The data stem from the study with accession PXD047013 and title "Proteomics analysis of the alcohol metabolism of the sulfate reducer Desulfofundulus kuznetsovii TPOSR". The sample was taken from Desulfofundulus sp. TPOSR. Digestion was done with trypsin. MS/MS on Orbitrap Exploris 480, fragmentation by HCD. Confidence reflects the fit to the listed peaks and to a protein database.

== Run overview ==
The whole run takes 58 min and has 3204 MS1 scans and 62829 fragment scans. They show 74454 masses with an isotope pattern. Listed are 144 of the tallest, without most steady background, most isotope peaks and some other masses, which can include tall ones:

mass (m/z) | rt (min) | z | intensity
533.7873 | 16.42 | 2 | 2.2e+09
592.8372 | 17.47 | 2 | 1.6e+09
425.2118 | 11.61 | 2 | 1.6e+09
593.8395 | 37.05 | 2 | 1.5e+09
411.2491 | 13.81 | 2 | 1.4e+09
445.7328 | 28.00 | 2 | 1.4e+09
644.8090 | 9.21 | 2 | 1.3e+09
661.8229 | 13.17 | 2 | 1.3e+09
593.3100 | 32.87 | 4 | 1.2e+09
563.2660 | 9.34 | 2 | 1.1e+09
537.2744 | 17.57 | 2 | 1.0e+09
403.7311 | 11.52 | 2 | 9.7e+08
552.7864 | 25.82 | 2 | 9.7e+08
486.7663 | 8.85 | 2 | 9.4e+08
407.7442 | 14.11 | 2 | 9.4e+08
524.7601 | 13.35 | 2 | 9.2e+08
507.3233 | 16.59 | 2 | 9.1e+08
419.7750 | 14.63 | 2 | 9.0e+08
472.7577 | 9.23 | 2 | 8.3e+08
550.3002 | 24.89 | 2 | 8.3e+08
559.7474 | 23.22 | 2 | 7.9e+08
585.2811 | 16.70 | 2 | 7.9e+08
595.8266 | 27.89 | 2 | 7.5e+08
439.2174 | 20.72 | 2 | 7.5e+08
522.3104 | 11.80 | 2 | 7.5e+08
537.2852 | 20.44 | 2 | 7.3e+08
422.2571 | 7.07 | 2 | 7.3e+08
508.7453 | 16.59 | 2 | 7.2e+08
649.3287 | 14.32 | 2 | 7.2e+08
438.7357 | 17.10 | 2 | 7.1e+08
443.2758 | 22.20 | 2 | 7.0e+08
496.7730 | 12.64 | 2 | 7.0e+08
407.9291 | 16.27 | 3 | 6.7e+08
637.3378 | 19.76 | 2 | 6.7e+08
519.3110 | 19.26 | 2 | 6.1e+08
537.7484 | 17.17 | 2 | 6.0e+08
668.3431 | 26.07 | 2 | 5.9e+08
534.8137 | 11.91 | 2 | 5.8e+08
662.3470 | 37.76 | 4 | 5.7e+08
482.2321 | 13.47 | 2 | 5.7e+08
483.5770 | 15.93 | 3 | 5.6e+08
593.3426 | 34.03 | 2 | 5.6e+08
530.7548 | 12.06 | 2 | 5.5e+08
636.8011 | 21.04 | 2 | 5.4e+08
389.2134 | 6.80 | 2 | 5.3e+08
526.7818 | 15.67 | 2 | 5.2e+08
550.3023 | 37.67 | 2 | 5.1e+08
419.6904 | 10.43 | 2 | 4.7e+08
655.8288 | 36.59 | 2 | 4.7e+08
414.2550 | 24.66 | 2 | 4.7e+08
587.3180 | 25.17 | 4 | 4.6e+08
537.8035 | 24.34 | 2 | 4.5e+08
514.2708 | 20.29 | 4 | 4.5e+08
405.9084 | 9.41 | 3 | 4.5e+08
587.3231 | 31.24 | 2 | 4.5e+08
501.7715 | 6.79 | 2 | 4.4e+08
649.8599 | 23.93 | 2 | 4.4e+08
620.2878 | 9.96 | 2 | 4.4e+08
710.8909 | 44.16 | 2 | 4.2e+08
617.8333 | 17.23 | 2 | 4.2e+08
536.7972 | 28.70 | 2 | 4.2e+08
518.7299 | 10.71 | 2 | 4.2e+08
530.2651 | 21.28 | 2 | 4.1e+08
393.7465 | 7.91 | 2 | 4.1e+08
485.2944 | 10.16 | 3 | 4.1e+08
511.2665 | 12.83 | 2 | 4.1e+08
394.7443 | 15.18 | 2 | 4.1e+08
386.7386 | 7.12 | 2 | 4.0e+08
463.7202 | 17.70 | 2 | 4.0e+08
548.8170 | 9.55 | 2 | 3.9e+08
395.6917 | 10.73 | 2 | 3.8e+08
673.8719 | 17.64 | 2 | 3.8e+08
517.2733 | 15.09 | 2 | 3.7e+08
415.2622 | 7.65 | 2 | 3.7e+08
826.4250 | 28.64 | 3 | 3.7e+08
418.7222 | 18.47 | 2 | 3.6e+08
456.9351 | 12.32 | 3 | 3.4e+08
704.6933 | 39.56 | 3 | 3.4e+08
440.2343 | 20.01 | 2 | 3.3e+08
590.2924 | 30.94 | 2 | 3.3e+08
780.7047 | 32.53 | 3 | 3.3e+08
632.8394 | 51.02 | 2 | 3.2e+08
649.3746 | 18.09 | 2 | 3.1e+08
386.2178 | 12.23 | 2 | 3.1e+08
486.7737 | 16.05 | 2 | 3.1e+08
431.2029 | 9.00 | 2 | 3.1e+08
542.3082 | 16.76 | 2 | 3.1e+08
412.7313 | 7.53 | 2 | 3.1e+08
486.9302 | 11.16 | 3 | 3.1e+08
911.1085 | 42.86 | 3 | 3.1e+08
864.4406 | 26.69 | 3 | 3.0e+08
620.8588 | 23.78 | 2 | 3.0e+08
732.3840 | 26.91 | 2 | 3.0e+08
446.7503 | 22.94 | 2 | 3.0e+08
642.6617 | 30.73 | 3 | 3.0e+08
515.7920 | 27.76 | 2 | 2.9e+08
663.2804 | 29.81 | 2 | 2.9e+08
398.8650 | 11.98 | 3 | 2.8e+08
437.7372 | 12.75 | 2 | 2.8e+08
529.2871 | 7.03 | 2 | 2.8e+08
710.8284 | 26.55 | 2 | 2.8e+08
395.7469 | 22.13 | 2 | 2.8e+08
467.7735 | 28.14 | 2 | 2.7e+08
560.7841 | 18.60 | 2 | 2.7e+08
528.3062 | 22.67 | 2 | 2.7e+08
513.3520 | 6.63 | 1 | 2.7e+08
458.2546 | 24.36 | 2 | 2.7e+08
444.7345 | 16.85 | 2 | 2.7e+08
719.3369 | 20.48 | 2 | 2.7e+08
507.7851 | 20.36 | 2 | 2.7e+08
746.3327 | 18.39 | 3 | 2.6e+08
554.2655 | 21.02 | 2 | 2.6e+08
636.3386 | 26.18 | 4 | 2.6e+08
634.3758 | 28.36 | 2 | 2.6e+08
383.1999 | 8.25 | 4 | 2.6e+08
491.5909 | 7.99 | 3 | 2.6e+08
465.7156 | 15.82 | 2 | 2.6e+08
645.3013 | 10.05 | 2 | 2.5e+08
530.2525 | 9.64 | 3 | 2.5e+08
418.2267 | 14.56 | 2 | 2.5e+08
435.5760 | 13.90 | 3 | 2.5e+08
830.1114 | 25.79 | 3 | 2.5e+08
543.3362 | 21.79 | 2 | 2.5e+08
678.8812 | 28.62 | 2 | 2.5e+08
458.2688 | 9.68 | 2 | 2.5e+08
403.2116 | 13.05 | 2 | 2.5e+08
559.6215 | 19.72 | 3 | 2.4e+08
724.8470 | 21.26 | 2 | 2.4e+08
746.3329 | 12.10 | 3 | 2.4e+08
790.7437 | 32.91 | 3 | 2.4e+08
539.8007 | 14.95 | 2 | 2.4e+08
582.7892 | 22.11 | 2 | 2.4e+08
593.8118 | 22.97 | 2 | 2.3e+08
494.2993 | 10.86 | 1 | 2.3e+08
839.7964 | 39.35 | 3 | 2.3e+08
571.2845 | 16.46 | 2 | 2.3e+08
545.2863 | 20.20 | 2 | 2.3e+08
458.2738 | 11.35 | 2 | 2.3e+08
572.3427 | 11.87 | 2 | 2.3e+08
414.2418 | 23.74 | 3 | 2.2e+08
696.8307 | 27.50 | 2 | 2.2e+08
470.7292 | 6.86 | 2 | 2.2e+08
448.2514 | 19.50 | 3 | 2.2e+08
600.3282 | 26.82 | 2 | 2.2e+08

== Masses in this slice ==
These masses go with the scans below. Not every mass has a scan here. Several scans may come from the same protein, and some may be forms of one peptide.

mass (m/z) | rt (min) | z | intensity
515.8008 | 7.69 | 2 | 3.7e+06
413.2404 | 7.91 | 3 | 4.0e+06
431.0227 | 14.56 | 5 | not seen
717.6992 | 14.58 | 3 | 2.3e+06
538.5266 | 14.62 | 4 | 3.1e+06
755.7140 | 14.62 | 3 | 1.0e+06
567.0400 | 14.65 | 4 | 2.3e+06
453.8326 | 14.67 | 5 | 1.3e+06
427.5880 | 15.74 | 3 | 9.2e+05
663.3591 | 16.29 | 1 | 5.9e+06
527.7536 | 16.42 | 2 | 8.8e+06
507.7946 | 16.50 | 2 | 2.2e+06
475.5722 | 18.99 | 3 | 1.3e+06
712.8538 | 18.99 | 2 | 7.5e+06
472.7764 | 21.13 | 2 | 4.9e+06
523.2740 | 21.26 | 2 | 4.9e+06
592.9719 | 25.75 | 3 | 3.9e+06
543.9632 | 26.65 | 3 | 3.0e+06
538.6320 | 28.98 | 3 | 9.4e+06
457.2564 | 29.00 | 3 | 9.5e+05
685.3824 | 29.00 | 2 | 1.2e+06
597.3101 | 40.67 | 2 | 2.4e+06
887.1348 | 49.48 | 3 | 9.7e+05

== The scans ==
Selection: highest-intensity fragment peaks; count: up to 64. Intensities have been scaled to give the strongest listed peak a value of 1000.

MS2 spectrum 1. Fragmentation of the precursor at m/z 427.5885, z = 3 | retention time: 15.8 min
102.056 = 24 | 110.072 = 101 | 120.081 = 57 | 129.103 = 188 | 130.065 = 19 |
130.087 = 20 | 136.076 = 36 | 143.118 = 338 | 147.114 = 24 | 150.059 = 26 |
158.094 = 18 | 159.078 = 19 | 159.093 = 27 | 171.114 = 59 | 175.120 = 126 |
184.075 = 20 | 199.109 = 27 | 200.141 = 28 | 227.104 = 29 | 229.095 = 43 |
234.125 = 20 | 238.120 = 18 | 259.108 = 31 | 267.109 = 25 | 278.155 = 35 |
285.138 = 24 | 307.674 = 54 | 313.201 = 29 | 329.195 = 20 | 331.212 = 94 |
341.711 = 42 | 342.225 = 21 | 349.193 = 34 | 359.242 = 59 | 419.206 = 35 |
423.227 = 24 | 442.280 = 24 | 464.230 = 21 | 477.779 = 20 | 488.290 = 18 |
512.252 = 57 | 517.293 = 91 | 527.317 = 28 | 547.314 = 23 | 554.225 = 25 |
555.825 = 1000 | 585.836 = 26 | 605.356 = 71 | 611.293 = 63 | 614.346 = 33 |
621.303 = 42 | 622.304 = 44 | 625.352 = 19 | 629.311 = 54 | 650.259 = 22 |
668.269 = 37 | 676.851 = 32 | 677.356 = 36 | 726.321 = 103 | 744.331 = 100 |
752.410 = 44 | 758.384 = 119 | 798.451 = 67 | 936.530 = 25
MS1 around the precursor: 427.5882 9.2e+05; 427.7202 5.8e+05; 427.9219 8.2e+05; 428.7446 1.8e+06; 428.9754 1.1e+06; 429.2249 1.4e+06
Call: AVGVRPNVELAR (prob. 99%)
Protein: NADPH-dependent 2,4-dienoyl-CoA reductase, sulfur reductase (SAMN02745219_01747, A0A1M6GIJ0, Desulfofundulus thermosubterraneus)
Assigned peaks:
| m/z | ion |
|---|---|
| 102.056 | imm(E) |
| 143.118 | a2 |
| 158.094 | y1-NH3 |
| 171.114 | b2 |
| 175.120 | y1 |
| 200.141 | a3 |
| 313.201 | internal GVR |
| 359.242 | y3 |
| 477.779 | y8^2 |
| 488.290 | y4 |
| 527.317 | y9^2 |
| 547.314 | y10-NH3^2 |
| 555.825 | y10^2 |
| 605.356 | y11^2 |
| 798.451 | y7 |

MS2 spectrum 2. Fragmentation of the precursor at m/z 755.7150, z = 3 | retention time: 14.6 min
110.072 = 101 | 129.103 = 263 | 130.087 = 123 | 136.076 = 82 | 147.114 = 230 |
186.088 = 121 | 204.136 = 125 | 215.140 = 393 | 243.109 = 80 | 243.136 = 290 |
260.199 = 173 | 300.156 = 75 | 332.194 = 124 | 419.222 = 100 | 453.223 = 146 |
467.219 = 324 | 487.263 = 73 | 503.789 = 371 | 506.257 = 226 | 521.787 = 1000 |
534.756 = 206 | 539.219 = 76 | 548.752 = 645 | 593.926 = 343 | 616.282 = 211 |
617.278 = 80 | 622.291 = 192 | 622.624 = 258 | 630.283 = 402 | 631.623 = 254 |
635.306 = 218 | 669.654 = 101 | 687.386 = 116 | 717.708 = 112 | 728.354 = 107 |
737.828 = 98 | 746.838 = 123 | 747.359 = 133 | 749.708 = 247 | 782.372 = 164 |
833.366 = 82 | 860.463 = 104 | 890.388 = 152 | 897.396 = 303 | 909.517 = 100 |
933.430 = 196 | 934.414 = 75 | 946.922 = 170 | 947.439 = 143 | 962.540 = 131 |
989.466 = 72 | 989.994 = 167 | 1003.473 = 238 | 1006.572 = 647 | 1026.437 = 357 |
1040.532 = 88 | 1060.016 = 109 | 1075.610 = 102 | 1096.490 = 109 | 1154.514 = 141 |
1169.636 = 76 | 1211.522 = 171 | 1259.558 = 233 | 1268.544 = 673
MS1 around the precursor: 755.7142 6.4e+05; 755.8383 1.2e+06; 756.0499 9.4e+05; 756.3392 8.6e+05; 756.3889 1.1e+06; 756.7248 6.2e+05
Call: NATHDRTHYYPGHDNLLIK (prob. 99%)
Protein: NADPH-dependent 2,4-dienoyl-CoA reductase, sulfur reductase (SAMN02745219_01747, A0A1M6GIJ0, Desulfofundulus thermosubterraneus)
Assigned peaks:
| m/z | ion |
|---|---|
| 110.072 | imm(H) |
| 129.103 | y1-H2O |
| 130.087 | y1-NH3 |
| 136.076 | imm(Y) |
| 147.114 | y1 |
| 186.088 | b2 |
| 260.199 | y2 |
| 467.219 | b8^2 |
| 503.789 | y9^2 |
| 539.219 | b5 |
| 548.752 | b9^2 |
| 630.283 | b10^2 |
| 749.708 | parent-H2O^3 |
| 833.366 | b14^2 |
| 890.388 | b15^2 |
| 909.517 | y8 |
| 933.430 | b8 |
| 946.922 | b16^2 |
| 989.994 | y16^2 |
| 1003.473 | b17^2 |
| 1006.572 | y9 |
| 1040.532 | y17^2 |
| 1060.016 | b18^2 |
| 1096.490 | b9 |
| 1169.636 | y10 |
| 1259.558 | b10 |

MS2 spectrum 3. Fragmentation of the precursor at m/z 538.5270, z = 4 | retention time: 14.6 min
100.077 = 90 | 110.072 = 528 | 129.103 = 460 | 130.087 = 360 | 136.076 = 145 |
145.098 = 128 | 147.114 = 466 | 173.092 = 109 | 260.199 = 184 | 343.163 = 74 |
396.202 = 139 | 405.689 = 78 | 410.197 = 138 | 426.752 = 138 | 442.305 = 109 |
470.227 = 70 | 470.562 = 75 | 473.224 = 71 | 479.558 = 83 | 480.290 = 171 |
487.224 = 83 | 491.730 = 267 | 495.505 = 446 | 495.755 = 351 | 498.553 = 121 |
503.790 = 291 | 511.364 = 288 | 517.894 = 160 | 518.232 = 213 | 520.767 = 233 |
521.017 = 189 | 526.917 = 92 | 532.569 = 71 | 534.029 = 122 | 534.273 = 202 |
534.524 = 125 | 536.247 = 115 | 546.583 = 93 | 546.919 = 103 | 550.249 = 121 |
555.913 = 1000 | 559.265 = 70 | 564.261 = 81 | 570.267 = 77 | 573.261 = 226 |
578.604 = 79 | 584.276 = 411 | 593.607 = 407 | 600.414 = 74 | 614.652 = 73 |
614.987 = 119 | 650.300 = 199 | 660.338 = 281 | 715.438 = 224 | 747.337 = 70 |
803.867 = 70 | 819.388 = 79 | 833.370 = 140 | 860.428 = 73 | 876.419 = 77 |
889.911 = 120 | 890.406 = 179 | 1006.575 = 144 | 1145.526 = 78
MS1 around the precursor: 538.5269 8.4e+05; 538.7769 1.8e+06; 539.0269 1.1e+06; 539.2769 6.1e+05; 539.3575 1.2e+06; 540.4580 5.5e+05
Against scan 2, the neutral mass is about 114.04 Da lighter. The two peak together, so the shorter may have broken off the longer in the ion source. The peaks in common include scan 2's y1, y2, y9 and y9^2. Moved by the same mass, divided by the ion's charge: scan 2's b8 to 819.388 (b7 here), b8^2 to 410.197 (b7^2 here), b9^2 to 491.730 (b8^2 here), b10 to 1145.526 (b9 here), b10^2 to 573.261 (b9^2 here).
Call: ATHDRTHYYPGHDNLLIK (prob. 99%)
Protein: NADPH-dependent 2,4-dienoyl-CoA reductase, sulfur reductase (SAMN02745219_01747, A0A1M6GIJ0, Desulfofundulus thermosubterraneus)
Assigned peaks:
| m/z | ion |
|---|---|
| 110.072 | imm(H) |
| 129.103 | y1-H2O |
| 130.087 | y1-NH3 |
| 136.076 | imm(Y) |
| 145.098 | a2 |
| 147.114 | y1 |
| 173.092 | b2 |
| 260.199 | y2 |
| 343.163 | internal DNL |
| 410.197 | b7^2 |
| 426.752 | y7^2 |
| 479.558 | b12^3 |
| 491.730 | b8^2 |
| 495.505 | y16^4 |
| 495.755 | y16^4 M+1 |
| 503.790 | y9^2 |
| 517.894 | b13^3 |
| 518.232 | b13^3 M+1 |
| 520.767 | y17^4 |
| 521.017 | y17^4 M+1 |
| 534.029 | parent-H2O^4 |
| 534.273 | parent-NH3^4 |
| 534.524 | parent-NH3^4 M+1 |
| 555.913 | b14^3 |
| 564.261 | b5-NH3 |
| 573.261 | b9^2 |
| 593.607 | b15^3 |
| 600.414 | y5 |
| 614.652 | y15^3 |
| 614.987 | y15^3 M+1 |
| 650.300 | b11^2 |
| 660.338 | y16^3 |
| 715.438 | y6 |
| 819.388 | b7 |
| 833.370 | b14^2 |
| 889.911 | b15^2 |
| 890.406 | b15^2 M+1 |
| 1006.575 | y9 |
| 1145.526 | b9 |

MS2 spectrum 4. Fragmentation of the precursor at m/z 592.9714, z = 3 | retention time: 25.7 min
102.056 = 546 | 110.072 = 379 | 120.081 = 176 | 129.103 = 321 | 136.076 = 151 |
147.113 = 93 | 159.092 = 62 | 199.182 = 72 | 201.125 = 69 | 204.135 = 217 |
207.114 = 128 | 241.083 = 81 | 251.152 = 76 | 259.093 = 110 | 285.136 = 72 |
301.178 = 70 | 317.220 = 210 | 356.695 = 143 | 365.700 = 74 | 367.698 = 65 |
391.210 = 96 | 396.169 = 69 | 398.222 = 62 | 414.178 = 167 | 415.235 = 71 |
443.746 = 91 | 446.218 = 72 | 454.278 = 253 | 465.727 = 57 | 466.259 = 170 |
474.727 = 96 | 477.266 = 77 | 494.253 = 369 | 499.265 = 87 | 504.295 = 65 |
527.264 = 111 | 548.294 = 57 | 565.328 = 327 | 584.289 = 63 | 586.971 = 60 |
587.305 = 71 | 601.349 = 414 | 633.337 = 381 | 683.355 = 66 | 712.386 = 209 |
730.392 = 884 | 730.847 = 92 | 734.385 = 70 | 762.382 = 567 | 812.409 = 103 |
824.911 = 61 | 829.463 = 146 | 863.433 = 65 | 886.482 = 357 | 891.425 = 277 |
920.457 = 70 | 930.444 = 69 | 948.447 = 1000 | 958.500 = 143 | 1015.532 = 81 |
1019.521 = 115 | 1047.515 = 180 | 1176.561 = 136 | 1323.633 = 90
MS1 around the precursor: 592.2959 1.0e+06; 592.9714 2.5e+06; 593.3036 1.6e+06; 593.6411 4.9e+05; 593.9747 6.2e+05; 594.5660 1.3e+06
Call: AYRLEEEGVEFHLGK (prob. 99%)
Protein: NADPH-dependent 2,4-dienoyl-CoA reductase, sulfur reductase (SAMN02745219_01747, A0A1M6GIJ0, Desulfofundulus thermosubterraneus)
Assigned peaks:
| m/z | ion |
|---|---|
| 102.056 | imm(E) |
| 110.072 | imm(H) |
| 120.081 | imm(F) |
| 129.103 | y1-H2O |
| 136.076 | imm(Y) |
| 147.113 | y1 |
| 204.135 | y2 |
| 207.114 | a2 |
| 241.083 | internal EE-H2O |
| 251.152 | internal HL |
| 259.093 | internal EE |
| 285.136 | internal FH |
| 301.178 | y5^2 |
| 317.220 | y3 |
| 356.695 | y6-H2O^2 |
| 365.700 | y6^2 |
| 391.210 | b3 |
| 396.169 | internal EFH-H2O |
| 398.222 | internal FHL |
| 414.178 | internal EFH |
| 415.235 | y7^2 |
| 443.746 | y8^2 |
| 446.218 | b7^2 |
| 454.278 | y4 |
| 465.727 | b8-H2O^2 |
| 474.727 | b8^2 |
| 499.265 | y9-H2O^2 |
| 504.295 | b4 |
| 527.264 | internal EFHL |
| 586.971 | parent-H2O^3 |
| 587.305 | parent-H2O^3 M+1 |
| 601.349 | y5 |
| 633.337 | b5 |
| 712.386 | y6-H2O |
| 730.392 | y6 |
| 730.847 | b12^2 |
| 734.385 | a6 |
| 762.382 | b6 |
| 829.463 | y7 |
| 863.433 | a7 |
| 886.482 | y8 |
| 891.425 | b7 |
| 920.457 | a8 |
| 930.444 | b8-H2O |
| 948.447 | b8 |
| 1015.532 | y9 |
| 1019.521 | a9 |
| 1047.515 | b9 |
| 1176.561 | b10 |
| 1323.633 | b11 |

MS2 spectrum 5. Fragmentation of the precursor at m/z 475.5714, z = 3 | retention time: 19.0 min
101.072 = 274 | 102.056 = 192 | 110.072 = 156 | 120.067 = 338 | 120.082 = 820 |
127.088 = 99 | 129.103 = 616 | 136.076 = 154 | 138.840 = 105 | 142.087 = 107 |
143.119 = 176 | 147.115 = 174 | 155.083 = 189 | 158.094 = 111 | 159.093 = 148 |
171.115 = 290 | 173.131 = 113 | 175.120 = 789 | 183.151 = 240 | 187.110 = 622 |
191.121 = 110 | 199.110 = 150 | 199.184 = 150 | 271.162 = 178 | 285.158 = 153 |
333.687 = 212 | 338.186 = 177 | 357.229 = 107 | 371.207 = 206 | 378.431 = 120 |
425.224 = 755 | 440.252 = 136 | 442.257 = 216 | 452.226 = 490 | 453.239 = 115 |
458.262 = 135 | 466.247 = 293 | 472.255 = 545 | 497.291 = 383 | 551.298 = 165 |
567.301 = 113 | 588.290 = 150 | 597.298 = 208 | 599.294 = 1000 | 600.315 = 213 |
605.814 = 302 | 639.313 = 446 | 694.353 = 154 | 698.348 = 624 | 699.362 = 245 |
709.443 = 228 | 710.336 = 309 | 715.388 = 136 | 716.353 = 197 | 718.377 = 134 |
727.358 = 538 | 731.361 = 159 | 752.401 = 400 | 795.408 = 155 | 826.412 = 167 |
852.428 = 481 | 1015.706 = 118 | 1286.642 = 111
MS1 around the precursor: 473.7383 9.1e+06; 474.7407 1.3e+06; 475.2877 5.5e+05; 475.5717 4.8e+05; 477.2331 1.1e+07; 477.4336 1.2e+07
Call: DVRTPEQFNYR (prob. 99%)
Protein: NADPH-dependent 2,4-dienoyl-CoA reductase, sulfur reductase (SAMN02745219_01747, A0A1M6GIJ0, Desulfofundulus thermosubterraneus)
Assigned peaks:
| m/z | ion |
|---|---|
| 101.072 | imm(Q) |
| 102.056 | imm(E) |
| 120.082 | imm(F) |
| 136.076 | imm(Y) |
| 158.094 | y1-NH3 |
| 171.115 | internal TP-CO |
| 175.120 | y1 |
| 187.110 | a2 |
| 199.110 | internal TP |
| 285.158 | b5^2 |
| 338.186 | y2 |
| 357.229 | internal VRT |
| 371.207 | b3 |
| 452.226 | y3 |
| 472.255 | b4 |
| 551.298 | b5-H2O |
| 597.298 | y9-NH3^2 |
| 599.294 | y4 |
| 698.348 | b6 |
| 710.336 | y5-NH3 |
| 727.358 | y5 |
| 826.412 | b7 |

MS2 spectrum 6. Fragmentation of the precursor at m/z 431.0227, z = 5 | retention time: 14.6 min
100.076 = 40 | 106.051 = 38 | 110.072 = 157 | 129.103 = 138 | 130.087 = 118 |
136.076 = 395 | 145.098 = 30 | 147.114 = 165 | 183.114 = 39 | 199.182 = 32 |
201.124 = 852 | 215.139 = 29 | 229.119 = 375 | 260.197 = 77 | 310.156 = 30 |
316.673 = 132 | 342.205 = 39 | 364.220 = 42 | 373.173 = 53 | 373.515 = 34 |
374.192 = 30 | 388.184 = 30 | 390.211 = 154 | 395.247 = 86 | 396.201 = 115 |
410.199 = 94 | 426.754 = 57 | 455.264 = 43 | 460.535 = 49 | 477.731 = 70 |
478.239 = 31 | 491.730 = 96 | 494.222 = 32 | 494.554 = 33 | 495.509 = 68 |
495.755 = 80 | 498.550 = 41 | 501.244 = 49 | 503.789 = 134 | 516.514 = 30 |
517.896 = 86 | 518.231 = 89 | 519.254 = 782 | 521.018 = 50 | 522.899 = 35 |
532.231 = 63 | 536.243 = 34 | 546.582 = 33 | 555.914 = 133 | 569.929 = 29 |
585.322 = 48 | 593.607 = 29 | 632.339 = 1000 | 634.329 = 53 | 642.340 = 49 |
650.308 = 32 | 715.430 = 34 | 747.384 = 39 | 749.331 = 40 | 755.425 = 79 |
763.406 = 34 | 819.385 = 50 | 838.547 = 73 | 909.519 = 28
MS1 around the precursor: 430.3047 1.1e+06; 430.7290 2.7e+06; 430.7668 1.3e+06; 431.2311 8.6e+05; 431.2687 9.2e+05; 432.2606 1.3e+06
Same neutral mass as scan 3, in a different charge state and at about the same time. Shared peaks include scan 3's b13^3, b14^3, b15^3, y1, y2, y6, y7^2 and y9^2.
Call: ATHDRTHYYPGHDNLLIK (prob. 99%)
Protein: NADPH-dependent 2,4-dienoyl-CoA reductase, sulfur reductase (SAMN02745219_01747, A0A1M6GIJ0, Desulfofundulus thermosubterraneus)
Assigned peaks:
| m/z | ion |
|---|---|
| 110.072 | imm(H) |
| 129.103 | y1-H2O |
| 130.087 | y1-NH3 |
| 136.076 | imm(Y) |
| 145.098 | a2 |
| 147.114 | y1 |
| 260.197 | y2 |
| 310.156 | b3 |
| 410.199 | b7^2 |
| 426.754 | y7^2 |
| 455.264 | y8^2 |
| 491.730 | b8^2 |
| 503.789 | y9^2 |
| 517.896 | b13^3 |
| 518.231 | b13^3 M+1 |
| 555.914 | b14^3 |
| 585.322 | y10^2 |
| 593.607 | b15^3 |
| 650.308 | b11^2 |
| 715.430 | y6 |
| 819.385 | b7 |
| 909.519 | y8 |

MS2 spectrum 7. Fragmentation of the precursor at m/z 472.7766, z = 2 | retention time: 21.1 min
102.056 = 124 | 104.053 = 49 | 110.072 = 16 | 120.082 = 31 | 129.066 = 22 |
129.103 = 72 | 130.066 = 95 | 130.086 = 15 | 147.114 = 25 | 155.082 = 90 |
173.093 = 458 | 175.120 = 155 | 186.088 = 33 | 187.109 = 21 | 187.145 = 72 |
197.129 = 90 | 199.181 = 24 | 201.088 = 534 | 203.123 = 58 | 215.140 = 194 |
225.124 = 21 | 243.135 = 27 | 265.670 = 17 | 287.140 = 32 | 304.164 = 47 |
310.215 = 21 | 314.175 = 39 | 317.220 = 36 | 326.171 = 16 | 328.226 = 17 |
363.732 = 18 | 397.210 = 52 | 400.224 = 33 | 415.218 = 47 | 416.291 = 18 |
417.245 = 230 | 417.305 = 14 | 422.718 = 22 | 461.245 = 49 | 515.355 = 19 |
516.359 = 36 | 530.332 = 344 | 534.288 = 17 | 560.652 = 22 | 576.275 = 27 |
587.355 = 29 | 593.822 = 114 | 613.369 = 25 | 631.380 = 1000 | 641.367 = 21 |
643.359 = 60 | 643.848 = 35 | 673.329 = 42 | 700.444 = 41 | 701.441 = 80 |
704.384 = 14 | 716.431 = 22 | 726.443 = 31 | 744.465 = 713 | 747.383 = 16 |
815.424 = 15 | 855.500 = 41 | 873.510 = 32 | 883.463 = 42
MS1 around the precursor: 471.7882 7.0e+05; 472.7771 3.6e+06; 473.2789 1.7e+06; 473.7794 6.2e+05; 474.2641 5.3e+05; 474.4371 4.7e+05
Call: AEITIIER (prob. 99%)
Protein: NADPH-dependent 2,4-dienoyl-CoA reductase, sulfur reductase (SAMN02745219_01747, A0A1M6GIJ0, Desulfofundulus thermosubterraneus)
Assigned peaks:
| m/z | ion |
|---|---|
| 102.056 | imm(E) |
| 173.093 | a2 |
| 175.120 | y1 |
| 187.145 | internal IT-CO |
| 197.129 | internal IT-H2O |
| 201.088 | b2 |
| 215.140 | internal IT |
| 225.124 | internal EI-H2O |
| 243.135 | internal EI |
| 265.670 | y4^2 |
| 304.164 | y2 |
| 310.215 | internal ITI-H2O |
| 314.175 | b3 |
| 328.226 | internal ITI |
| 363.732 | y6-H2O^2 |
| 397.210 | b4-H2O |
| 400.224 | y3-NH3 |
| 415.218 | b4 |
| 417.245 | y3 |
| 530.332 | y4 |
| 613.369 | y5-H2O |
| 631.380 | y5 |
| 744.465 | y6 |
| 855.500 | y7-H2O |
| 873.510 | y7 |

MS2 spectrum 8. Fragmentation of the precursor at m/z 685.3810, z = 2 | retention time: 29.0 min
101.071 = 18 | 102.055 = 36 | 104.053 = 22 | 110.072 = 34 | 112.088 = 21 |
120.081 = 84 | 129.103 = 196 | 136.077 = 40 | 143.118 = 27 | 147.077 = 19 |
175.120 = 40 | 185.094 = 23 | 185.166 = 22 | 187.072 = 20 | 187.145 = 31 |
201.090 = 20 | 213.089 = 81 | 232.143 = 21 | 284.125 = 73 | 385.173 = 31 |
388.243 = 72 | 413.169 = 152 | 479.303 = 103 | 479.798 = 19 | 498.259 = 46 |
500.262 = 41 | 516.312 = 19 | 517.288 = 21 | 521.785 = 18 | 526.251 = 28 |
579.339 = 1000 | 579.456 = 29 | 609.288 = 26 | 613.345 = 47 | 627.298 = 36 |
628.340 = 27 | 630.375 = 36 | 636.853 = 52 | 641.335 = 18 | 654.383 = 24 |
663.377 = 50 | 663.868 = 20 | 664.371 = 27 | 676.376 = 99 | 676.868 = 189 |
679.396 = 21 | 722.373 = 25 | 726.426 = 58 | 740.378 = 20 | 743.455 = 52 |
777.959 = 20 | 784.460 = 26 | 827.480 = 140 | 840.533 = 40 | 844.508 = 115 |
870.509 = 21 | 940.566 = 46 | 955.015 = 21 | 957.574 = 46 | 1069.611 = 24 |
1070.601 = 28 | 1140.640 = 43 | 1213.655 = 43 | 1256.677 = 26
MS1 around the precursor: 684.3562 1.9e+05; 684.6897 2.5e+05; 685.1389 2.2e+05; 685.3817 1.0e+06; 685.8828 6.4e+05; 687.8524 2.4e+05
Call: PDAEITIIERGR (prob. 99%)
Protein: NADPH-dependent 2,4-dienoyl-CoA reductase, sulfur reductase (SAMN02745219_01747, A0A1M6GIJ0, Desulfofundulus thermosubterraneus)
Assigned peaks:
| m/z | ion |
|---|---|
| 102.055 | imm(E) |
| 112.088 | imm(R-NH3) |
| 175.120 | y1 |
| 185.094 | a2 |
| 187.072 | internal DA |
| 213.089 | b2 |
| 232.143 | y2 |
| 284.125 | b3 |
| 385.173 | a4 |
| 388.243 | y3 |
| 413.169 | b4 |
| 479.303 | y8^2 |
| 498.259 | a5 |
| 500.262 | y4-NH3 |
| 517.288 | y4 |
| 526.251 | b5 |
| 579.339 | y10^2 |
| 609.288 | b6-H2O |
| 613.345 | y5-NH3 |
| 627.298 | b6 |
| 628.340 | y11-NH3^2 |
| 630.375 | y5 |
| 636.853 | y11^2 |
| 676.376 | parent-H2O^2 |
| 676.868 | parent-NH3^2 |
| 722.373 | b7-H2O |
| 726.426 | y6-NH3 |
| 740.378 | b7 |
| 743.455 | y6 |
| 827.480 | y7-NH3 |
| 844.508 | y7 |
| 940.566 | y8-NH3 |
| 957.574 | y8 |
| 1069.611 | y9-NH3 |
| 1140.640 | y10-NH3 |

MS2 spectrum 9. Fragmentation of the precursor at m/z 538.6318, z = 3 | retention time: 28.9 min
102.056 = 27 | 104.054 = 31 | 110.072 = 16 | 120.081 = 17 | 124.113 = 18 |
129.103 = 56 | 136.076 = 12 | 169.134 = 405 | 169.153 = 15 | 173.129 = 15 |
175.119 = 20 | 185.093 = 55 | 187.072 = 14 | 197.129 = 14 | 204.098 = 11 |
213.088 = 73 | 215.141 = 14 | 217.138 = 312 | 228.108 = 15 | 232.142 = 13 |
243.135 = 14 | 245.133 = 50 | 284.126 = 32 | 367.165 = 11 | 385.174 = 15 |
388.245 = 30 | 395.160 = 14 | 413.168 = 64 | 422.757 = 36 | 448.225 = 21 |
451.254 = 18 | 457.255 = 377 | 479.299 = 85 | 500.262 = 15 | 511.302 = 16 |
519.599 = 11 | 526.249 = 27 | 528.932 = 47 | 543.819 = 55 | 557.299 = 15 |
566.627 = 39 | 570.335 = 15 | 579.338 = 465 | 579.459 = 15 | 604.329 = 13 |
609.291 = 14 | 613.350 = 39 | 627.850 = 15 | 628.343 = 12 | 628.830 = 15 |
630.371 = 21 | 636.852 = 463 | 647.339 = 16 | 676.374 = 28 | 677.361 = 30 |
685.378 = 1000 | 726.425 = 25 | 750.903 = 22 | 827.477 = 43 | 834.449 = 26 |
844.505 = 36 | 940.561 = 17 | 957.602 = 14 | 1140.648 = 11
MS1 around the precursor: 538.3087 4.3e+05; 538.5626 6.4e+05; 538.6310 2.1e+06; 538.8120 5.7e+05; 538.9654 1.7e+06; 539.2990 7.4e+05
Compared with scan 8, this peptide measures about 244.13 Da heavier. The two peak together, so the shorter may have broken off the longer in the ion source. The peaks in common include that scan's y1, y2, y3, y5, y7, y8^2, y10^2 and y11^2.
Call: LMPDAEITIIERGR (prob. 99%)
Protein: NADPH-dependent 2,4-dienoyl-CoA reductase, sulfur reductase (SAMN02745219_01747, A0A1M6GIJ0, Desulfofundulus thermosubterraneus)
Assigned peaks:
| m/z | ion |
|---|---|
| 102.056 | imm(E) |
| 104.054 | imm(M) |
| 175.119 | y1 |
| 185.093 | internal PD-CO |
| 187.072 | internal DA |
| 197.129 | internal IT-H2O |
| 213.088 | internal PD |
| 215.141 | internal IT |
| 217.138 | a2 |
| 232.142 | y2 |
| 243.135 | internal EI |
| 245.133 | b2 |
| 284.126 | internal PDA |
| 388.245 | y3 |
| 413.168 | internal PDAE |
| 422.757 | y7^2 |
| 457.255 | y12^3 |
| 479.299 | y8^2 |
| 500.262 | y4-NH3 |
| 543.819 | y9^2 |
| 570.335 | y10-H2O^2 |
| 579.338 | y10^2 |
| 613.350 | y5-NH3 |
| 627.850 | y11-H2O^2 |
| 628.343 | y11-NH3^2 |
| 630.371 | y5 |
| 636.852 | y11^2 |
| 676.374 | y12-H2O^2 |
| 685.378 | y12^2 |
| 726.425 | y6-NH3 |
| 750.903 | y13^2 |
| 827.477 | y7-NH3 |
| 844.505 | y7 |
| 940.561 | y8-NH3 |
| 1140.648 | y10-NH3 |

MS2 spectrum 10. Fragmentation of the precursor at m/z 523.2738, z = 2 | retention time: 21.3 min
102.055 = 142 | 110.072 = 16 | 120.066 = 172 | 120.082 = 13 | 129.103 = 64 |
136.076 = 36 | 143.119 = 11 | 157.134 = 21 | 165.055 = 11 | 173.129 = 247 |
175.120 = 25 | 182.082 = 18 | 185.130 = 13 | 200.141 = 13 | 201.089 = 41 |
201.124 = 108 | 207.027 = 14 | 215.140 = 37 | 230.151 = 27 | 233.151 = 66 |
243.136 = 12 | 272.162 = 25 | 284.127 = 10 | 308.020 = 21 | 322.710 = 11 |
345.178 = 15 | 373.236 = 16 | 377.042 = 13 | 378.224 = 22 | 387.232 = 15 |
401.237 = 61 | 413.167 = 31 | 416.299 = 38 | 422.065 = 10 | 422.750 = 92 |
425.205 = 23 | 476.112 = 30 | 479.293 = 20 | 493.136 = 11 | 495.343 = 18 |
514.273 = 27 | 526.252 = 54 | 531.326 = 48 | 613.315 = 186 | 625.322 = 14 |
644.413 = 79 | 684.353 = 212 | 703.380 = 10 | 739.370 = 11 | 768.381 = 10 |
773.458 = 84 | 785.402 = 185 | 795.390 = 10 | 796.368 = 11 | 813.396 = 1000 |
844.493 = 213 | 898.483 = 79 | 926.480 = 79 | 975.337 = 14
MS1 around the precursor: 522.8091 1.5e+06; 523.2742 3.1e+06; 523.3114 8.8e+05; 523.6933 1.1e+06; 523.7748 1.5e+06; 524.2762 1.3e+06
Call: RLMPDAEIT (prob. 99%)
Protein: NADPH-dependent 2,4-dienoyl-CoA reductase, sulfur reductase (SAMN02745219_01747, A0A1M6GIJ0, Desulfofundulus thermosubterraneus)
Assigned peaks:
| m/z | ion |
|---|---|
| 102.055 | y1-H2O |
| 120.066 | y1 |
| 201.089 | internal AE |
| 215.140 | y2-H2O |
| 233.151 | y2 |
| 243.136 | internal EI |
| 284.127 | internal PDA |
| 373.236 | a3 |
| 401.237 | b3 |
| 413.167 | internal PDAE |
| 514.273 | parent-H2O^2 |
| 526.252 | internal PDAEI |
| 613.315 | b5 |
| 684.353 | b6 |
| 785.402 | a7 |
| 795.390 | b7-H2O |
| 796.368 | b7-NH3 |
| 813.396 | b7 |
| 898.483 | a8 |
| 926.480 | b8 |

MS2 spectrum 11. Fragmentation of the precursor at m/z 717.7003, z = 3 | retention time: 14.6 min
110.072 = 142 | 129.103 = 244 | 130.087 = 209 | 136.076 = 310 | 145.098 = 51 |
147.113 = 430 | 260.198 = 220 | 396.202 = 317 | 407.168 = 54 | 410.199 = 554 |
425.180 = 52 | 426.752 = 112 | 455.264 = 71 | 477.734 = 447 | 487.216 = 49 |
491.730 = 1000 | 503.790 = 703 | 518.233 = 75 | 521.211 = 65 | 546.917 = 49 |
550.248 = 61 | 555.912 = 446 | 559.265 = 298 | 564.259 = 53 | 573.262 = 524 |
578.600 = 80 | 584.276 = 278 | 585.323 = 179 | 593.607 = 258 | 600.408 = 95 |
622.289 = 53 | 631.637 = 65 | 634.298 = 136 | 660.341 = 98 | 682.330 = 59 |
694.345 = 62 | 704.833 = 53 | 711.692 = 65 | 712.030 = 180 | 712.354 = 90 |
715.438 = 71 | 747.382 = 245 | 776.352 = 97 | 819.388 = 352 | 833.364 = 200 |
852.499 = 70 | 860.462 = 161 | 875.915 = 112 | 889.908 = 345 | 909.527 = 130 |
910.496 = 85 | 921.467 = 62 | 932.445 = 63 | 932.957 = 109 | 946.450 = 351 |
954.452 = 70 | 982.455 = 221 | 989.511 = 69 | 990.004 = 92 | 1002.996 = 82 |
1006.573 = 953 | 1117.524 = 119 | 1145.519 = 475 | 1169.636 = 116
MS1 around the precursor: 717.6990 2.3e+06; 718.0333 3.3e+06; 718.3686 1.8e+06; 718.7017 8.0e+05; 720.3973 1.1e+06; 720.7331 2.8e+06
The same neutral mass as scan 3, in a different charge state and at about the same time. Recurring here: scan 3's y1, y2, y5, y6, y7^2, y9, y9^2 and y16^3.
Call: ATHDRTHYYPGHDNLLIK (prob. 99%)
Protein: NADPH-dependent 2,4-dienoyl-CoA reductase, sulfur reductase (SAMN02745219_01747, A0A1M6GIJ0, Desulfofundulus thermosubterraneus)
Assigned peaks:
| m/z | ion |
|---|---|
| 110.072 | imm(H) |
| 129.103 | y1-H2O |
| 130.087 | y1-NH3 |
| 136.076 | imm(Y) |
| 145.098 | a2 |
| 147.113 | y1 |
| 260.198 | y2 |
| 407.168 | b4-H2O |
| 410.199 | b7^2 |
| 425.180 | b4 |
| 426.752 | y7^2 |
| 455.264 | y8^2 |
| 491.730 | b8^2 |
| 503.790 | y9^2 |
| 521.211 | internal PGHDN |
| 564.259 | b5-NH3 |
| 573.262 | b9^2 |
| 585.323 | y10^2 |
| 600.408 | y5 |
| 634.298 | internal PGHDNL |
| 660.341 | y16^3 |
| 682.330 | b6 |
| 711.692 | parent-H2O^3 |
| 712.030 | parent-NH3^3 |
| 715.438 | y6 |
| 819.388 | b7 |
| 833.364 | b14^2 |
| 852.499 | y7 |
| 889.908 | b15^2 |
| 909.527 | y8 |
| 921.467 | y15^2 |
| 946.450 | b16^2 |
| 954.452 | a8 |
| 982.455 | b8 |
| 990.004 | y16^2 |
| 1002.996 | b17^2 |
| 1006.573 | y9 |
| 1117.524 | a9 |
| 1145.519 | b9 |
| 1169.636 | y10 |

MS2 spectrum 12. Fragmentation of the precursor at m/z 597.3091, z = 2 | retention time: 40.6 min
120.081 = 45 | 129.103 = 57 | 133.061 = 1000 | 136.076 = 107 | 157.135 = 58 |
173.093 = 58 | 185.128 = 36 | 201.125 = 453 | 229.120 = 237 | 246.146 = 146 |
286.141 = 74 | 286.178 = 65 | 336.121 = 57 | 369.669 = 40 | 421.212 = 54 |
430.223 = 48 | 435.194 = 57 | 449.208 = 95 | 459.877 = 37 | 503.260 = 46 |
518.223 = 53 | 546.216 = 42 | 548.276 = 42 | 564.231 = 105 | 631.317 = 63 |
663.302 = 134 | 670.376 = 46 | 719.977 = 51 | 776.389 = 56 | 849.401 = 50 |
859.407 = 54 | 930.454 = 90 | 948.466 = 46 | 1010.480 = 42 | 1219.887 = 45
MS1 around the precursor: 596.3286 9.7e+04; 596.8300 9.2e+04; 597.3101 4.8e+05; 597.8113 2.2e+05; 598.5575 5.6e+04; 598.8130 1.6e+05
Call: DLGYDVITAIN (prob. 99%)
Protein: NADPH-dependent 2,4-dienoyl-CoA reductase, sulfur reductase (SAMN02745219_01747, A0A1M6GIJ0, Desulfofundulus thermosubterraneus)
Assigned peaks:
| m/z | ion |
|---|---|
| 133.061 | y1 |
| 136.076 | imm(Y) |
| 157.135 | internal AI-CO |
| 173.093 | internal TA |
| 185.128 | internal AI |
| 201.125 | a2 |
| 229.120 | b2 |
| 246.146 | y2 |
| 286.141 | b3 |
| 286.178 | internal ITA |
| 336.121 | internal GYD |
| 421.212 | a4 |
| 449.208 | b4 |
| 546.216 | b5-H2O |
| 564.231 | b5 |
| 663.302 | b6 |
| 776.389 | b7 |
| 859.407 | b8-H2O |
| 930.454 | b9-H2O |
| 948.466 | b9 |

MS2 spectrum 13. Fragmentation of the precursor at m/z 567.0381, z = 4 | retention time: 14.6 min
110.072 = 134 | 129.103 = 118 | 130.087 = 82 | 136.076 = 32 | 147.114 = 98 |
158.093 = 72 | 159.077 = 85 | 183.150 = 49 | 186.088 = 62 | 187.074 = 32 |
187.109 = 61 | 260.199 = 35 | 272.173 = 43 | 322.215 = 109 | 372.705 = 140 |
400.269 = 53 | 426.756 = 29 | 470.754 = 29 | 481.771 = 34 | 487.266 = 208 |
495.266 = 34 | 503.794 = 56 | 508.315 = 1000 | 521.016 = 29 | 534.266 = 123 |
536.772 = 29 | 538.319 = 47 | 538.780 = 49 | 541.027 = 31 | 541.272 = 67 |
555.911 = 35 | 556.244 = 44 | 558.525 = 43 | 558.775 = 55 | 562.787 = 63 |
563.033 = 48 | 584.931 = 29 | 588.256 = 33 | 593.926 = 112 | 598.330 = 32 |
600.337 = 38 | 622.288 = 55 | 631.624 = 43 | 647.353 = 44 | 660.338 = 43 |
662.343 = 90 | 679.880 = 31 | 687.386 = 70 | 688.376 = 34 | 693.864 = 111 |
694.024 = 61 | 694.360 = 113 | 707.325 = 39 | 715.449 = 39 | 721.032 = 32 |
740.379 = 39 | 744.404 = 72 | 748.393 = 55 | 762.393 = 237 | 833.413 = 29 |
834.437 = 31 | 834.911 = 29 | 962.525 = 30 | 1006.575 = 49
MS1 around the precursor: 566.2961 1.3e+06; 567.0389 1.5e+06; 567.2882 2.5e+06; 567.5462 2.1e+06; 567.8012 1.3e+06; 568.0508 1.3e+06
Same neutral mass as scan 2, in a different charge state and at about the same time. Shared peaks include that scan's b2, y1, y2, y9 and y9^2.
Call: NATHDRTHYYPGHDNLLIK (prob. 99%)
Protein: NADPH-dependent 2,4-dienoyl-CoA reductase, sulfur reductase (SAMN02745219_01747, A0A1M6GIJ0, Desulfofundulus thermosubterraneus)
Assigned peaks:
| m/z | ion |
|---|---|
| 110.072 | imm(H) |
| 129.103 | y1-H2O |
| 130.087 | y1-NH3 |
| 136.076 | imm(Y) |
| 147.114 | y1 |
| 158.093 | a2 |
| 186.088 | b2 |
| 260.199 | y2 |
| 426.756 | y7^2 |
| 503.794 | y9^2 |
| 555.911 | b14^3 |
| 556.244 | b14^3 M+1 |
| 562.787 | parent-NH3^4 |
| 563.033 | parent-NH3^4 M+1 |
| 593.926 | b15^3 |
| 631.624 | b16^3 |
| 660.338 | y16^3 |
| 694.024 | y17^3 |
| 694.360 | y17^3 M+1 |
| 707.325 | b12^2 |
| 715.449 | y6 |
| 1006.575 | y9 |

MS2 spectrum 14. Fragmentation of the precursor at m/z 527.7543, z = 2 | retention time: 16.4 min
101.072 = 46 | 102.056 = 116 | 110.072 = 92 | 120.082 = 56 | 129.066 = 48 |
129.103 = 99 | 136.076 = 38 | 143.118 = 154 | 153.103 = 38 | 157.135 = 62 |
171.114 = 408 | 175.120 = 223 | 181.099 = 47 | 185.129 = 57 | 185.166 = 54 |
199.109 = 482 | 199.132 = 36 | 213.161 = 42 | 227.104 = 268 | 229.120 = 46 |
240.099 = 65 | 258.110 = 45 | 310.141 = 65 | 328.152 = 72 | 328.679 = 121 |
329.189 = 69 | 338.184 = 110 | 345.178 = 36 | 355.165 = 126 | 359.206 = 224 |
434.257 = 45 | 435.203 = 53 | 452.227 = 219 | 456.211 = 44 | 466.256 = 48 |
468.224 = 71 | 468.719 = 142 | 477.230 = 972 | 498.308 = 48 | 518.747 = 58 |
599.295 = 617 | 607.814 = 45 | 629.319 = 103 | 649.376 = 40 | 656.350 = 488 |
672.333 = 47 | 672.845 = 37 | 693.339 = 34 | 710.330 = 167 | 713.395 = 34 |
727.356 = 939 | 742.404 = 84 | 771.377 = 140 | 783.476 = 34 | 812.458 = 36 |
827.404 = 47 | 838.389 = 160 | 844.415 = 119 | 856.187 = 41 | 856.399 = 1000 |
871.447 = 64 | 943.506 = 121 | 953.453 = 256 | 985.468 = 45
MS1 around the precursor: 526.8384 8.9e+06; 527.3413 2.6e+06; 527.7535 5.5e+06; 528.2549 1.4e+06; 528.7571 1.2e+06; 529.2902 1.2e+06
Relative to scan 5, the neutral mass is about 370.20 Da lighter. The peaks in common include that scan's y1, y2, y3, y4 and y5. Shifted by that mass: that scan's b6 to 328.152 (b3 here), b7 to 456.211 (b4 here).
Call: TPEQFNYR (prob. 99%)
Protein: NADPH-dependent 2,4-dienoyl-CoA reductase, sulfur reductase (SAMN02745219_01747, A0A1M6GIJ0, Desulfofundulus thermosubterraneus)
Assigned peaks:
| m/z | ion |
|---|---|
| 101.072 | imm(Q) |
| 102.056 | imm(E) |
| 120.082 | imm(F) |
| 136.076 | imm(Y) |
| 171.114 | a2 |
| 175.120 | y1 |
| 181.099 | b2-H2O |
| 199.109 | b2 |
| 227.104 | internal PE |
| 240.099 | internal EQ-H2O |
| 258.110 | internal EQ |
| 310.141 | b3-H2O |
| 328.152 | b3 |
| 338.184 | y2 |
| 355.165 | internal PEQ |
| 435.203 | y3-NH3 |
| 452.227 | y3 |
| 456.211 | b4 |
| 468.224 | y7-H2O^2 |
| 468.719 | y7-NH3^2 |
| 477.230 | y7^2 |
| 518.747 | parent-H2O^2 |
| 599.295 | y4 |
| 710.330 | y5-NH3 |
| 727.356 | y5 |
| 838.389 | y6-H2O |
| 856.399 | y6 |
| 953.453 | y7 |

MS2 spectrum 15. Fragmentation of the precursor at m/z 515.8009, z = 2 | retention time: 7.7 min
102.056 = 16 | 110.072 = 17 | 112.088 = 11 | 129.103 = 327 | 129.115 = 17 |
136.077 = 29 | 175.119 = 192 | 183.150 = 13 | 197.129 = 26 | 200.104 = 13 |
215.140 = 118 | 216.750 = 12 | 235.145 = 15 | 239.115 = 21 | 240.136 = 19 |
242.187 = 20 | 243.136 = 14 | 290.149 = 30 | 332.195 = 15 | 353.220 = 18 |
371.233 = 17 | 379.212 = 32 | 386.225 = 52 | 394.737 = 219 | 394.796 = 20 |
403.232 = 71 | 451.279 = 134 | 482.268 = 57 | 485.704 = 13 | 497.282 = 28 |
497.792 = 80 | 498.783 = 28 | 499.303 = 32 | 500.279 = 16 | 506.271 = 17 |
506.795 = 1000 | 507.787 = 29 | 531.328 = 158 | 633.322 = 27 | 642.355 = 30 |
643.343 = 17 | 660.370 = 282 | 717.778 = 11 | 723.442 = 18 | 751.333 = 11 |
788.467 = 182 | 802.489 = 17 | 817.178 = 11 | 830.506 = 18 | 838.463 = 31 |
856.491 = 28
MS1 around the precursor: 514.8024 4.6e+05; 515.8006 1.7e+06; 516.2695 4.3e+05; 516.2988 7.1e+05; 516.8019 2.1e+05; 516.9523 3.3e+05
Call: ELKEKLDR (prob. 99%)
Protein: NADPH-dependent 2,4-dienoyl-CoA reductase, sulfur reductase (SAMN02745219_01747, A0A1M6GIJ0, Desulfofundulus thermosubterraneus)
Assigned peaks:
| m/z | ion |
|---|---|
| 102.056 | a1 |
| 112.088 | imm(R-NH3) |
| 129.115 | imm(R) |
| 175.119 | y1 |
| 215.140 | a2 |
| 242.187 | internal LK |
| 243.136 | b2 |
| 290.149 | y2 |
| 353.220 | b3-H2O |
| 371.233 | b3 |
| 386.225 | y6-NH3^2 |
| 394.737 | y6^2 |
| 403.232 | y3 |
| 451.279 | y7^2 |
| 482.268 | b4-H2O |
| 500.279 | b4 |
| 506.795 | parent-H2O^2 |
| 531.328 | y4 |
| 642.355 | y5-H2O |
| 643.343 | y5-NH3 |
| 660.370 | y5 |
| 723.442 | b6-H2O |
| 788.467 | y6 |
| 838.463 | b7-H2O |
| 856.491 | b7 |

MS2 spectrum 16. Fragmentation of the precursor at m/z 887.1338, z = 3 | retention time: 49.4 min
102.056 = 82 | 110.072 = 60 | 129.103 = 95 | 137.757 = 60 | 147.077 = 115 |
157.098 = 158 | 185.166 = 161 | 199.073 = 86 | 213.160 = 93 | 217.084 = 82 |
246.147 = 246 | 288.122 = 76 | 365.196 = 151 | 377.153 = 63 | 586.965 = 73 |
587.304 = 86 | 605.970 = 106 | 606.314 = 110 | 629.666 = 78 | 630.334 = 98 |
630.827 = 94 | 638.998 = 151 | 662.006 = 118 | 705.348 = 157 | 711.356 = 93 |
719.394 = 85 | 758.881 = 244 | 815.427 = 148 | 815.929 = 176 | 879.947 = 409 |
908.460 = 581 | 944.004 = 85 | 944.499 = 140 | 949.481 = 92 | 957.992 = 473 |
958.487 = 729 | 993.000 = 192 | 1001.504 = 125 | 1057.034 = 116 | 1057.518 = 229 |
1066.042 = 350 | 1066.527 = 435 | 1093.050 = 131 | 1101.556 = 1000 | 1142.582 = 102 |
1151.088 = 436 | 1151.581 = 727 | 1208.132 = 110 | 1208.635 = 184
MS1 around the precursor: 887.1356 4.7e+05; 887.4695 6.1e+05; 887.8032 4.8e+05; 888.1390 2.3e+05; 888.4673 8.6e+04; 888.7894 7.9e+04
Call: LNHPDDARQIVEQLEGVSEAVIVGA (prob. 99%)
Protein: NADPH-dependent 2,4-dienoyl-CoA reductase, sulfur reductase (SAMN02745219_01747, A0A1M6GIJ0, Desulfofundulus thermosubterraneus)
Assigned peaks:
| m/z | ion |
|---|---|
| 102.056 | imm(E) |
| 110.072 | imm(H) |
| 129.103 | internal GV-CO |
| 147.077 | y2 |
| 157.098 | internal GV |
| 185.166 | internal IV-CO |
| 199.073 | internal SE-H2O |
| 213.160 | internal IV |
| 217.084 | internal SE |
| 246.147 | y3 |
| 288.122 | internal SEA |
| 365.196 | b3 |
| 630.334 | b11^2 |
| 758.881 | b13^2 |
| 815.427 | b14^2 |
| 815.929 | b14^2 M+1 |
| 879.947 | b15^2 |
| 908.460 | b16^2 |
| 949.481 | b17-NH3^2 |
| 957.992 | b17^2 |
| 958.487 | b17^2 M+1 |
| 993.000 | b18-NH3^2 |
| 1001.504 | b18^2 |
| 1057.034 | b19-H2O^2 |
| 1057.518 | b19-NH3^2 |
| 1066.042 | b19^2 |
| 1093.050 | b20-NH3^2 |
| 1101.556 | b20^2 |
| 1142.582 | b10-H2O |
| 1151.088 | b21^2 |
| 1151.581 | b21^2 M+1 |
| 1208.132 | y23-NH3^2 |
| 1208.635 | y23-NH3^2 M+1 |

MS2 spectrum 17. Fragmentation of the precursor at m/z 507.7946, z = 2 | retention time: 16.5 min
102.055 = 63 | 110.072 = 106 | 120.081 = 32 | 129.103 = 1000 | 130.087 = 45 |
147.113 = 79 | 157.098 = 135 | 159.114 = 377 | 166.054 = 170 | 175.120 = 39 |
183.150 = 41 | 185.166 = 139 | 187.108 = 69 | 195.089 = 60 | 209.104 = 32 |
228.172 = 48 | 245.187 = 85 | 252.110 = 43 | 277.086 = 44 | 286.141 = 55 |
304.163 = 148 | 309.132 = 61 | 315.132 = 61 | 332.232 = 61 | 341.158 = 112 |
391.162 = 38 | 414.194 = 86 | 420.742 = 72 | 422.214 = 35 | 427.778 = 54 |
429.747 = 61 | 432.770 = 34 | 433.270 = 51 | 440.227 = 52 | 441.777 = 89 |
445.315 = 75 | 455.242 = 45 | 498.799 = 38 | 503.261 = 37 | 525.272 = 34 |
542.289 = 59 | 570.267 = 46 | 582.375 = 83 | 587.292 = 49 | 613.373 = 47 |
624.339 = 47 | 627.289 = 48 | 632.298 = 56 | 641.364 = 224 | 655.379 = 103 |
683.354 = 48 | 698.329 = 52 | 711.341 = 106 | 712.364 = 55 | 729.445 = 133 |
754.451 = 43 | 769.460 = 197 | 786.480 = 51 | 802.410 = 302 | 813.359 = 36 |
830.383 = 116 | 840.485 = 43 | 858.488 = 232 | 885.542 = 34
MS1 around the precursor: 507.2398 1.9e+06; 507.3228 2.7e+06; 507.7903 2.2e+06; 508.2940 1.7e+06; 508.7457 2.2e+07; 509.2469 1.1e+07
Call: GVEFHLGKK (prob. 99%)
Protein: NADPH-dependent 2,4-dienoyl-CoA reductase, sulfur reductase (SAMN02745219_01747, A0A1M6GIJ0, Desulfofundulus thermosubterraneus)
Assigned peaks:
| m/z | ion |
|---|---|
| 102.055 | imm(E) |
| 110.072 | imm(H) |
| 120.081 | imm(F) |
| 129.103 | a2 |
| 130.087 | y1-NH3 |
| 147.113 | y1 |
| 157.098 | b2 |
| 286.141 | b3 |
| 332.232 | y3 |
| 420.742 | y7-H2O^2 |
| 429.747 | y7^2 |
| 445.315 | y4 |
| 455.242 | internal FHLG |
| 570.267 | b5 |
| 582.375 | y5 |
| 683.354 | b6 |
| 729.445 | y6 |
| 858.488 | y7 |

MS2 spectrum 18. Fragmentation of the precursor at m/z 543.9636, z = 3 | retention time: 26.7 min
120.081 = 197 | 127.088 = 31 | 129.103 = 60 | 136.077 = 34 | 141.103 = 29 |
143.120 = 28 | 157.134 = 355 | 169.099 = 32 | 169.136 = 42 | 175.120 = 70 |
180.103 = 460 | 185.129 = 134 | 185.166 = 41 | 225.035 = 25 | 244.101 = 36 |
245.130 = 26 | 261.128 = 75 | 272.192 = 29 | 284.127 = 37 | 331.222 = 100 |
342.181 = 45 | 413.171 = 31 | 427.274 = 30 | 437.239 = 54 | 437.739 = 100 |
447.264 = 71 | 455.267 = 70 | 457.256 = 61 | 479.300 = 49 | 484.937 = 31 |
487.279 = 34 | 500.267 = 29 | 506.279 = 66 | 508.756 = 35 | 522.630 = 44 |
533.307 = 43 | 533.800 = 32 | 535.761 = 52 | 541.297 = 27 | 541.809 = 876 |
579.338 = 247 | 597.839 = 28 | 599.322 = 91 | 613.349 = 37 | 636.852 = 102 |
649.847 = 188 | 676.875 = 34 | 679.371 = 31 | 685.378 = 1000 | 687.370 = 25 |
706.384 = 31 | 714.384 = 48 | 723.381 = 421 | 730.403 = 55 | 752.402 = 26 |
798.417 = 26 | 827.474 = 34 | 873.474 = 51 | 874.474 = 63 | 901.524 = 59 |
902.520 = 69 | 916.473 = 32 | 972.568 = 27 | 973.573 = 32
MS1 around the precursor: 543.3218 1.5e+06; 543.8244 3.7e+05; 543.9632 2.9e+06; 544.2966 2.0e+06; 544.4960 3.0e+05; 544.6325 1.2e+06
Relative to scan 9, the neutral mass is about 16.00 Da heavier. Shared peaks include scan 9's y1, y8^2, y10^2, y11^2, y12^2 and y12^3. Shifted by that mass: scan 9's b2 to 261.128.
Call: LM[Oxidation]PDAEITIIERGR (prob. 90%)
Protein: NADPH-dependent 2,4-dienoyl-CoA reductase, sulfur reductase (SAMN02745219_01747, A0A1M6GIJ0, Desulfofundulus thermosubterraneus)
Assigned peaks:
| m/z | ion |
|---|---|
| 175.120 | y1 |
| 261.128 | b2 |
| 284.127 | internal PDA |
| 413.171 | internal PDAE |
| 457.256 | y12^3 |
| 479.300 | y8^2 |
| 522.630 | parent-CH4SO^3 |
| 579.338 | y10^2 |
| 613.349 | y5-NH3 |
| 636.852 | y11^2 |
| 685.378 | y12^2 |
| 827.474 | y7-NH3 |

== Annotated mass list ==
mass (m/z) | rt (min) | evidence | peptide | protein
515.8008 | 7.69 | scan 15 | ELKEKLDR | NADPH-dependent 2,4-dienoyl-CoA reductase, sulfur reductase (A0A1M6GIJ0)
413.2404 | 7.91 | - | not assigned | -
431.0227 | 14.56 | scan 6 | ATHDRTHYYPGHDNLLIK | NADPH-dependent 2,4-dienoyl-CoA reductase, sulfur reductase (A0A1M6GIJ0)
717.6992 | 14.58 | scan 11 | ATHDRTHYYPGHDNLLIK | NADPH-dependent 2,4-dienoyl-CoA reductase, sulfur reductase (A0A1M6GIJ0)
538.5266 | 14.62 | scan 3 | ATHDRTHYYPGHDNLLIK | NADPH-dependent 2,4-dienoyl-CoA reductase, sulfur reductase (A0A1M6GIJ0)
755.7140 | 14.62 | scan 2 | NATHDRTHYYPGHDNLLIK | NADPH-dependent 2,4-dienoyl-CoA reductase, sulfur reductase (A0A1M6GIJ0)
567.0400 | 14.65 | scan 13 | NATHDRTHYYPGHDNLLIK | NADPH-dependent 2,4-dienoyl-CoA reductase, sulfur reductase (A0A1M6GIJ0)
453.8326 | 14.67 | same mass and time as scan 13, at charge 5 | NATHDRTHYYPGHDNLLIK | NADPH-dependent 2,4-dienoyl-CoA reductase, sulfur reductase (A0A1M6GIJ0)
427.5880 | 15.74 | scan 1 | AVGVRPNVELAR | NADPH-dependent 2,4-dienoyl-CoA reductase, sulfur reductase (A0A1M6GIJ0)
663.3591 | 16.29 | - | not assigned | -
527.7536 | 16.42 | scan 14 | TPEQFNYR | NADPH-dependent 2,4-dienoyl-CoA reductase, sulfur reductase (A0A1M6GIJ0)
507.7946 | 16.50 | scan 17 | GVEFHLGKK | NADPH-dependent 2,4-dienoyl-CoA reductase, sulfur reductase (A0A1M6GIJ0)
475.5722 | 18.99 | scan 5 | DVRTPEQFNYR | NADPH-dependent 2,4-dienoyl-CoA reductase, sulfur reductase (A0A1M6GIJ0)
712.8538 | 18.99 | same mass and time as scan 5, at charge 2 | DVRTPEQFNYR | NADPH-dependent 2,4-dienoyl-CoA reductase, sulfur reductase (A0A1M6GIJ0)
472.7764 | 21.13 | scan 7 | AEITIIER | NADPH-dependent 2,4-dienoyl-CoA reductase, sulfur reductase (A0A1M6GIJ0)
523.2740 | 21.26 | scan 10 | RLMPDAEIT | NADPH-dependent 2,4-dienoyl-CoA reductase, sulfur reductase (A0A1M6GIJ0)
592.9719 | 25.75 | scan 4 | AYRLEEEGVEFHLGK | NADPH-dependent 2,4-dienoyl-CoA reductase, sulfur reductase (A0A1M6GIJ0)
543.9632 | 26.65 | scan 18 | LM[Oxidation]PDAEITIIERGR | NADPH-dependent 2,4-dienoyl-CoA reductase, sulfur reductase (A0A1M6GIJ0)
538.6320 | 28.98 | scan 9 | LMPDAEITIIERGR | NADPH-dependent 2,4-dienoyl-CoA reductase, sulfur reductase (A0A1M6GIJ0)
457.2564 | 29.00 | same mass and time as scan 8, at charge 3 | PDAEITIIERGR | NADPH-dependent 2,4-dienoyl-CoA reductase, sulfur reductase (A0A1M6GIJ0)
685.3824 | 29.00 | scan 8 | PDAEITIIERGR | NADPH-dependent 2,4-dienoyl-CoA reductase, sulfur reductase (A0A1M6GIJ0)
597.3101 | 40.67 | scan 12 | DLGYDVITAIN | NADPH-dependent 2,4-dienoyl-CoA reductase, sulfur reductase (A0A1M6GIJ0)
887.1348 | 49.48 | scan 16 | LNHPDDARQIVEQLEGVSEAVIVGA | NADPH-dependent 2,4-dienoyl-CoA reductase, sulfur reductase (A0A1M6GIJ0)

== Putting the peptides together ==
- Scans 1, 2, 3, 4, 5, 6, 7, 8, 9, 10, 11, 12, 13, 14, 15, 16, 17 and 18: 14 peptides of NADPH-dependent 2,4-dienoyl-CoA reductase, sulfur reductase (SAMN02745219_01747, A0A1M6GIJ0, Desulfofundulus thermosubterraneus). These scans cover residues 22-36, 139-163, 204-219, 249-260, 357-385, 466-473 and 481-491 of its 559 residues.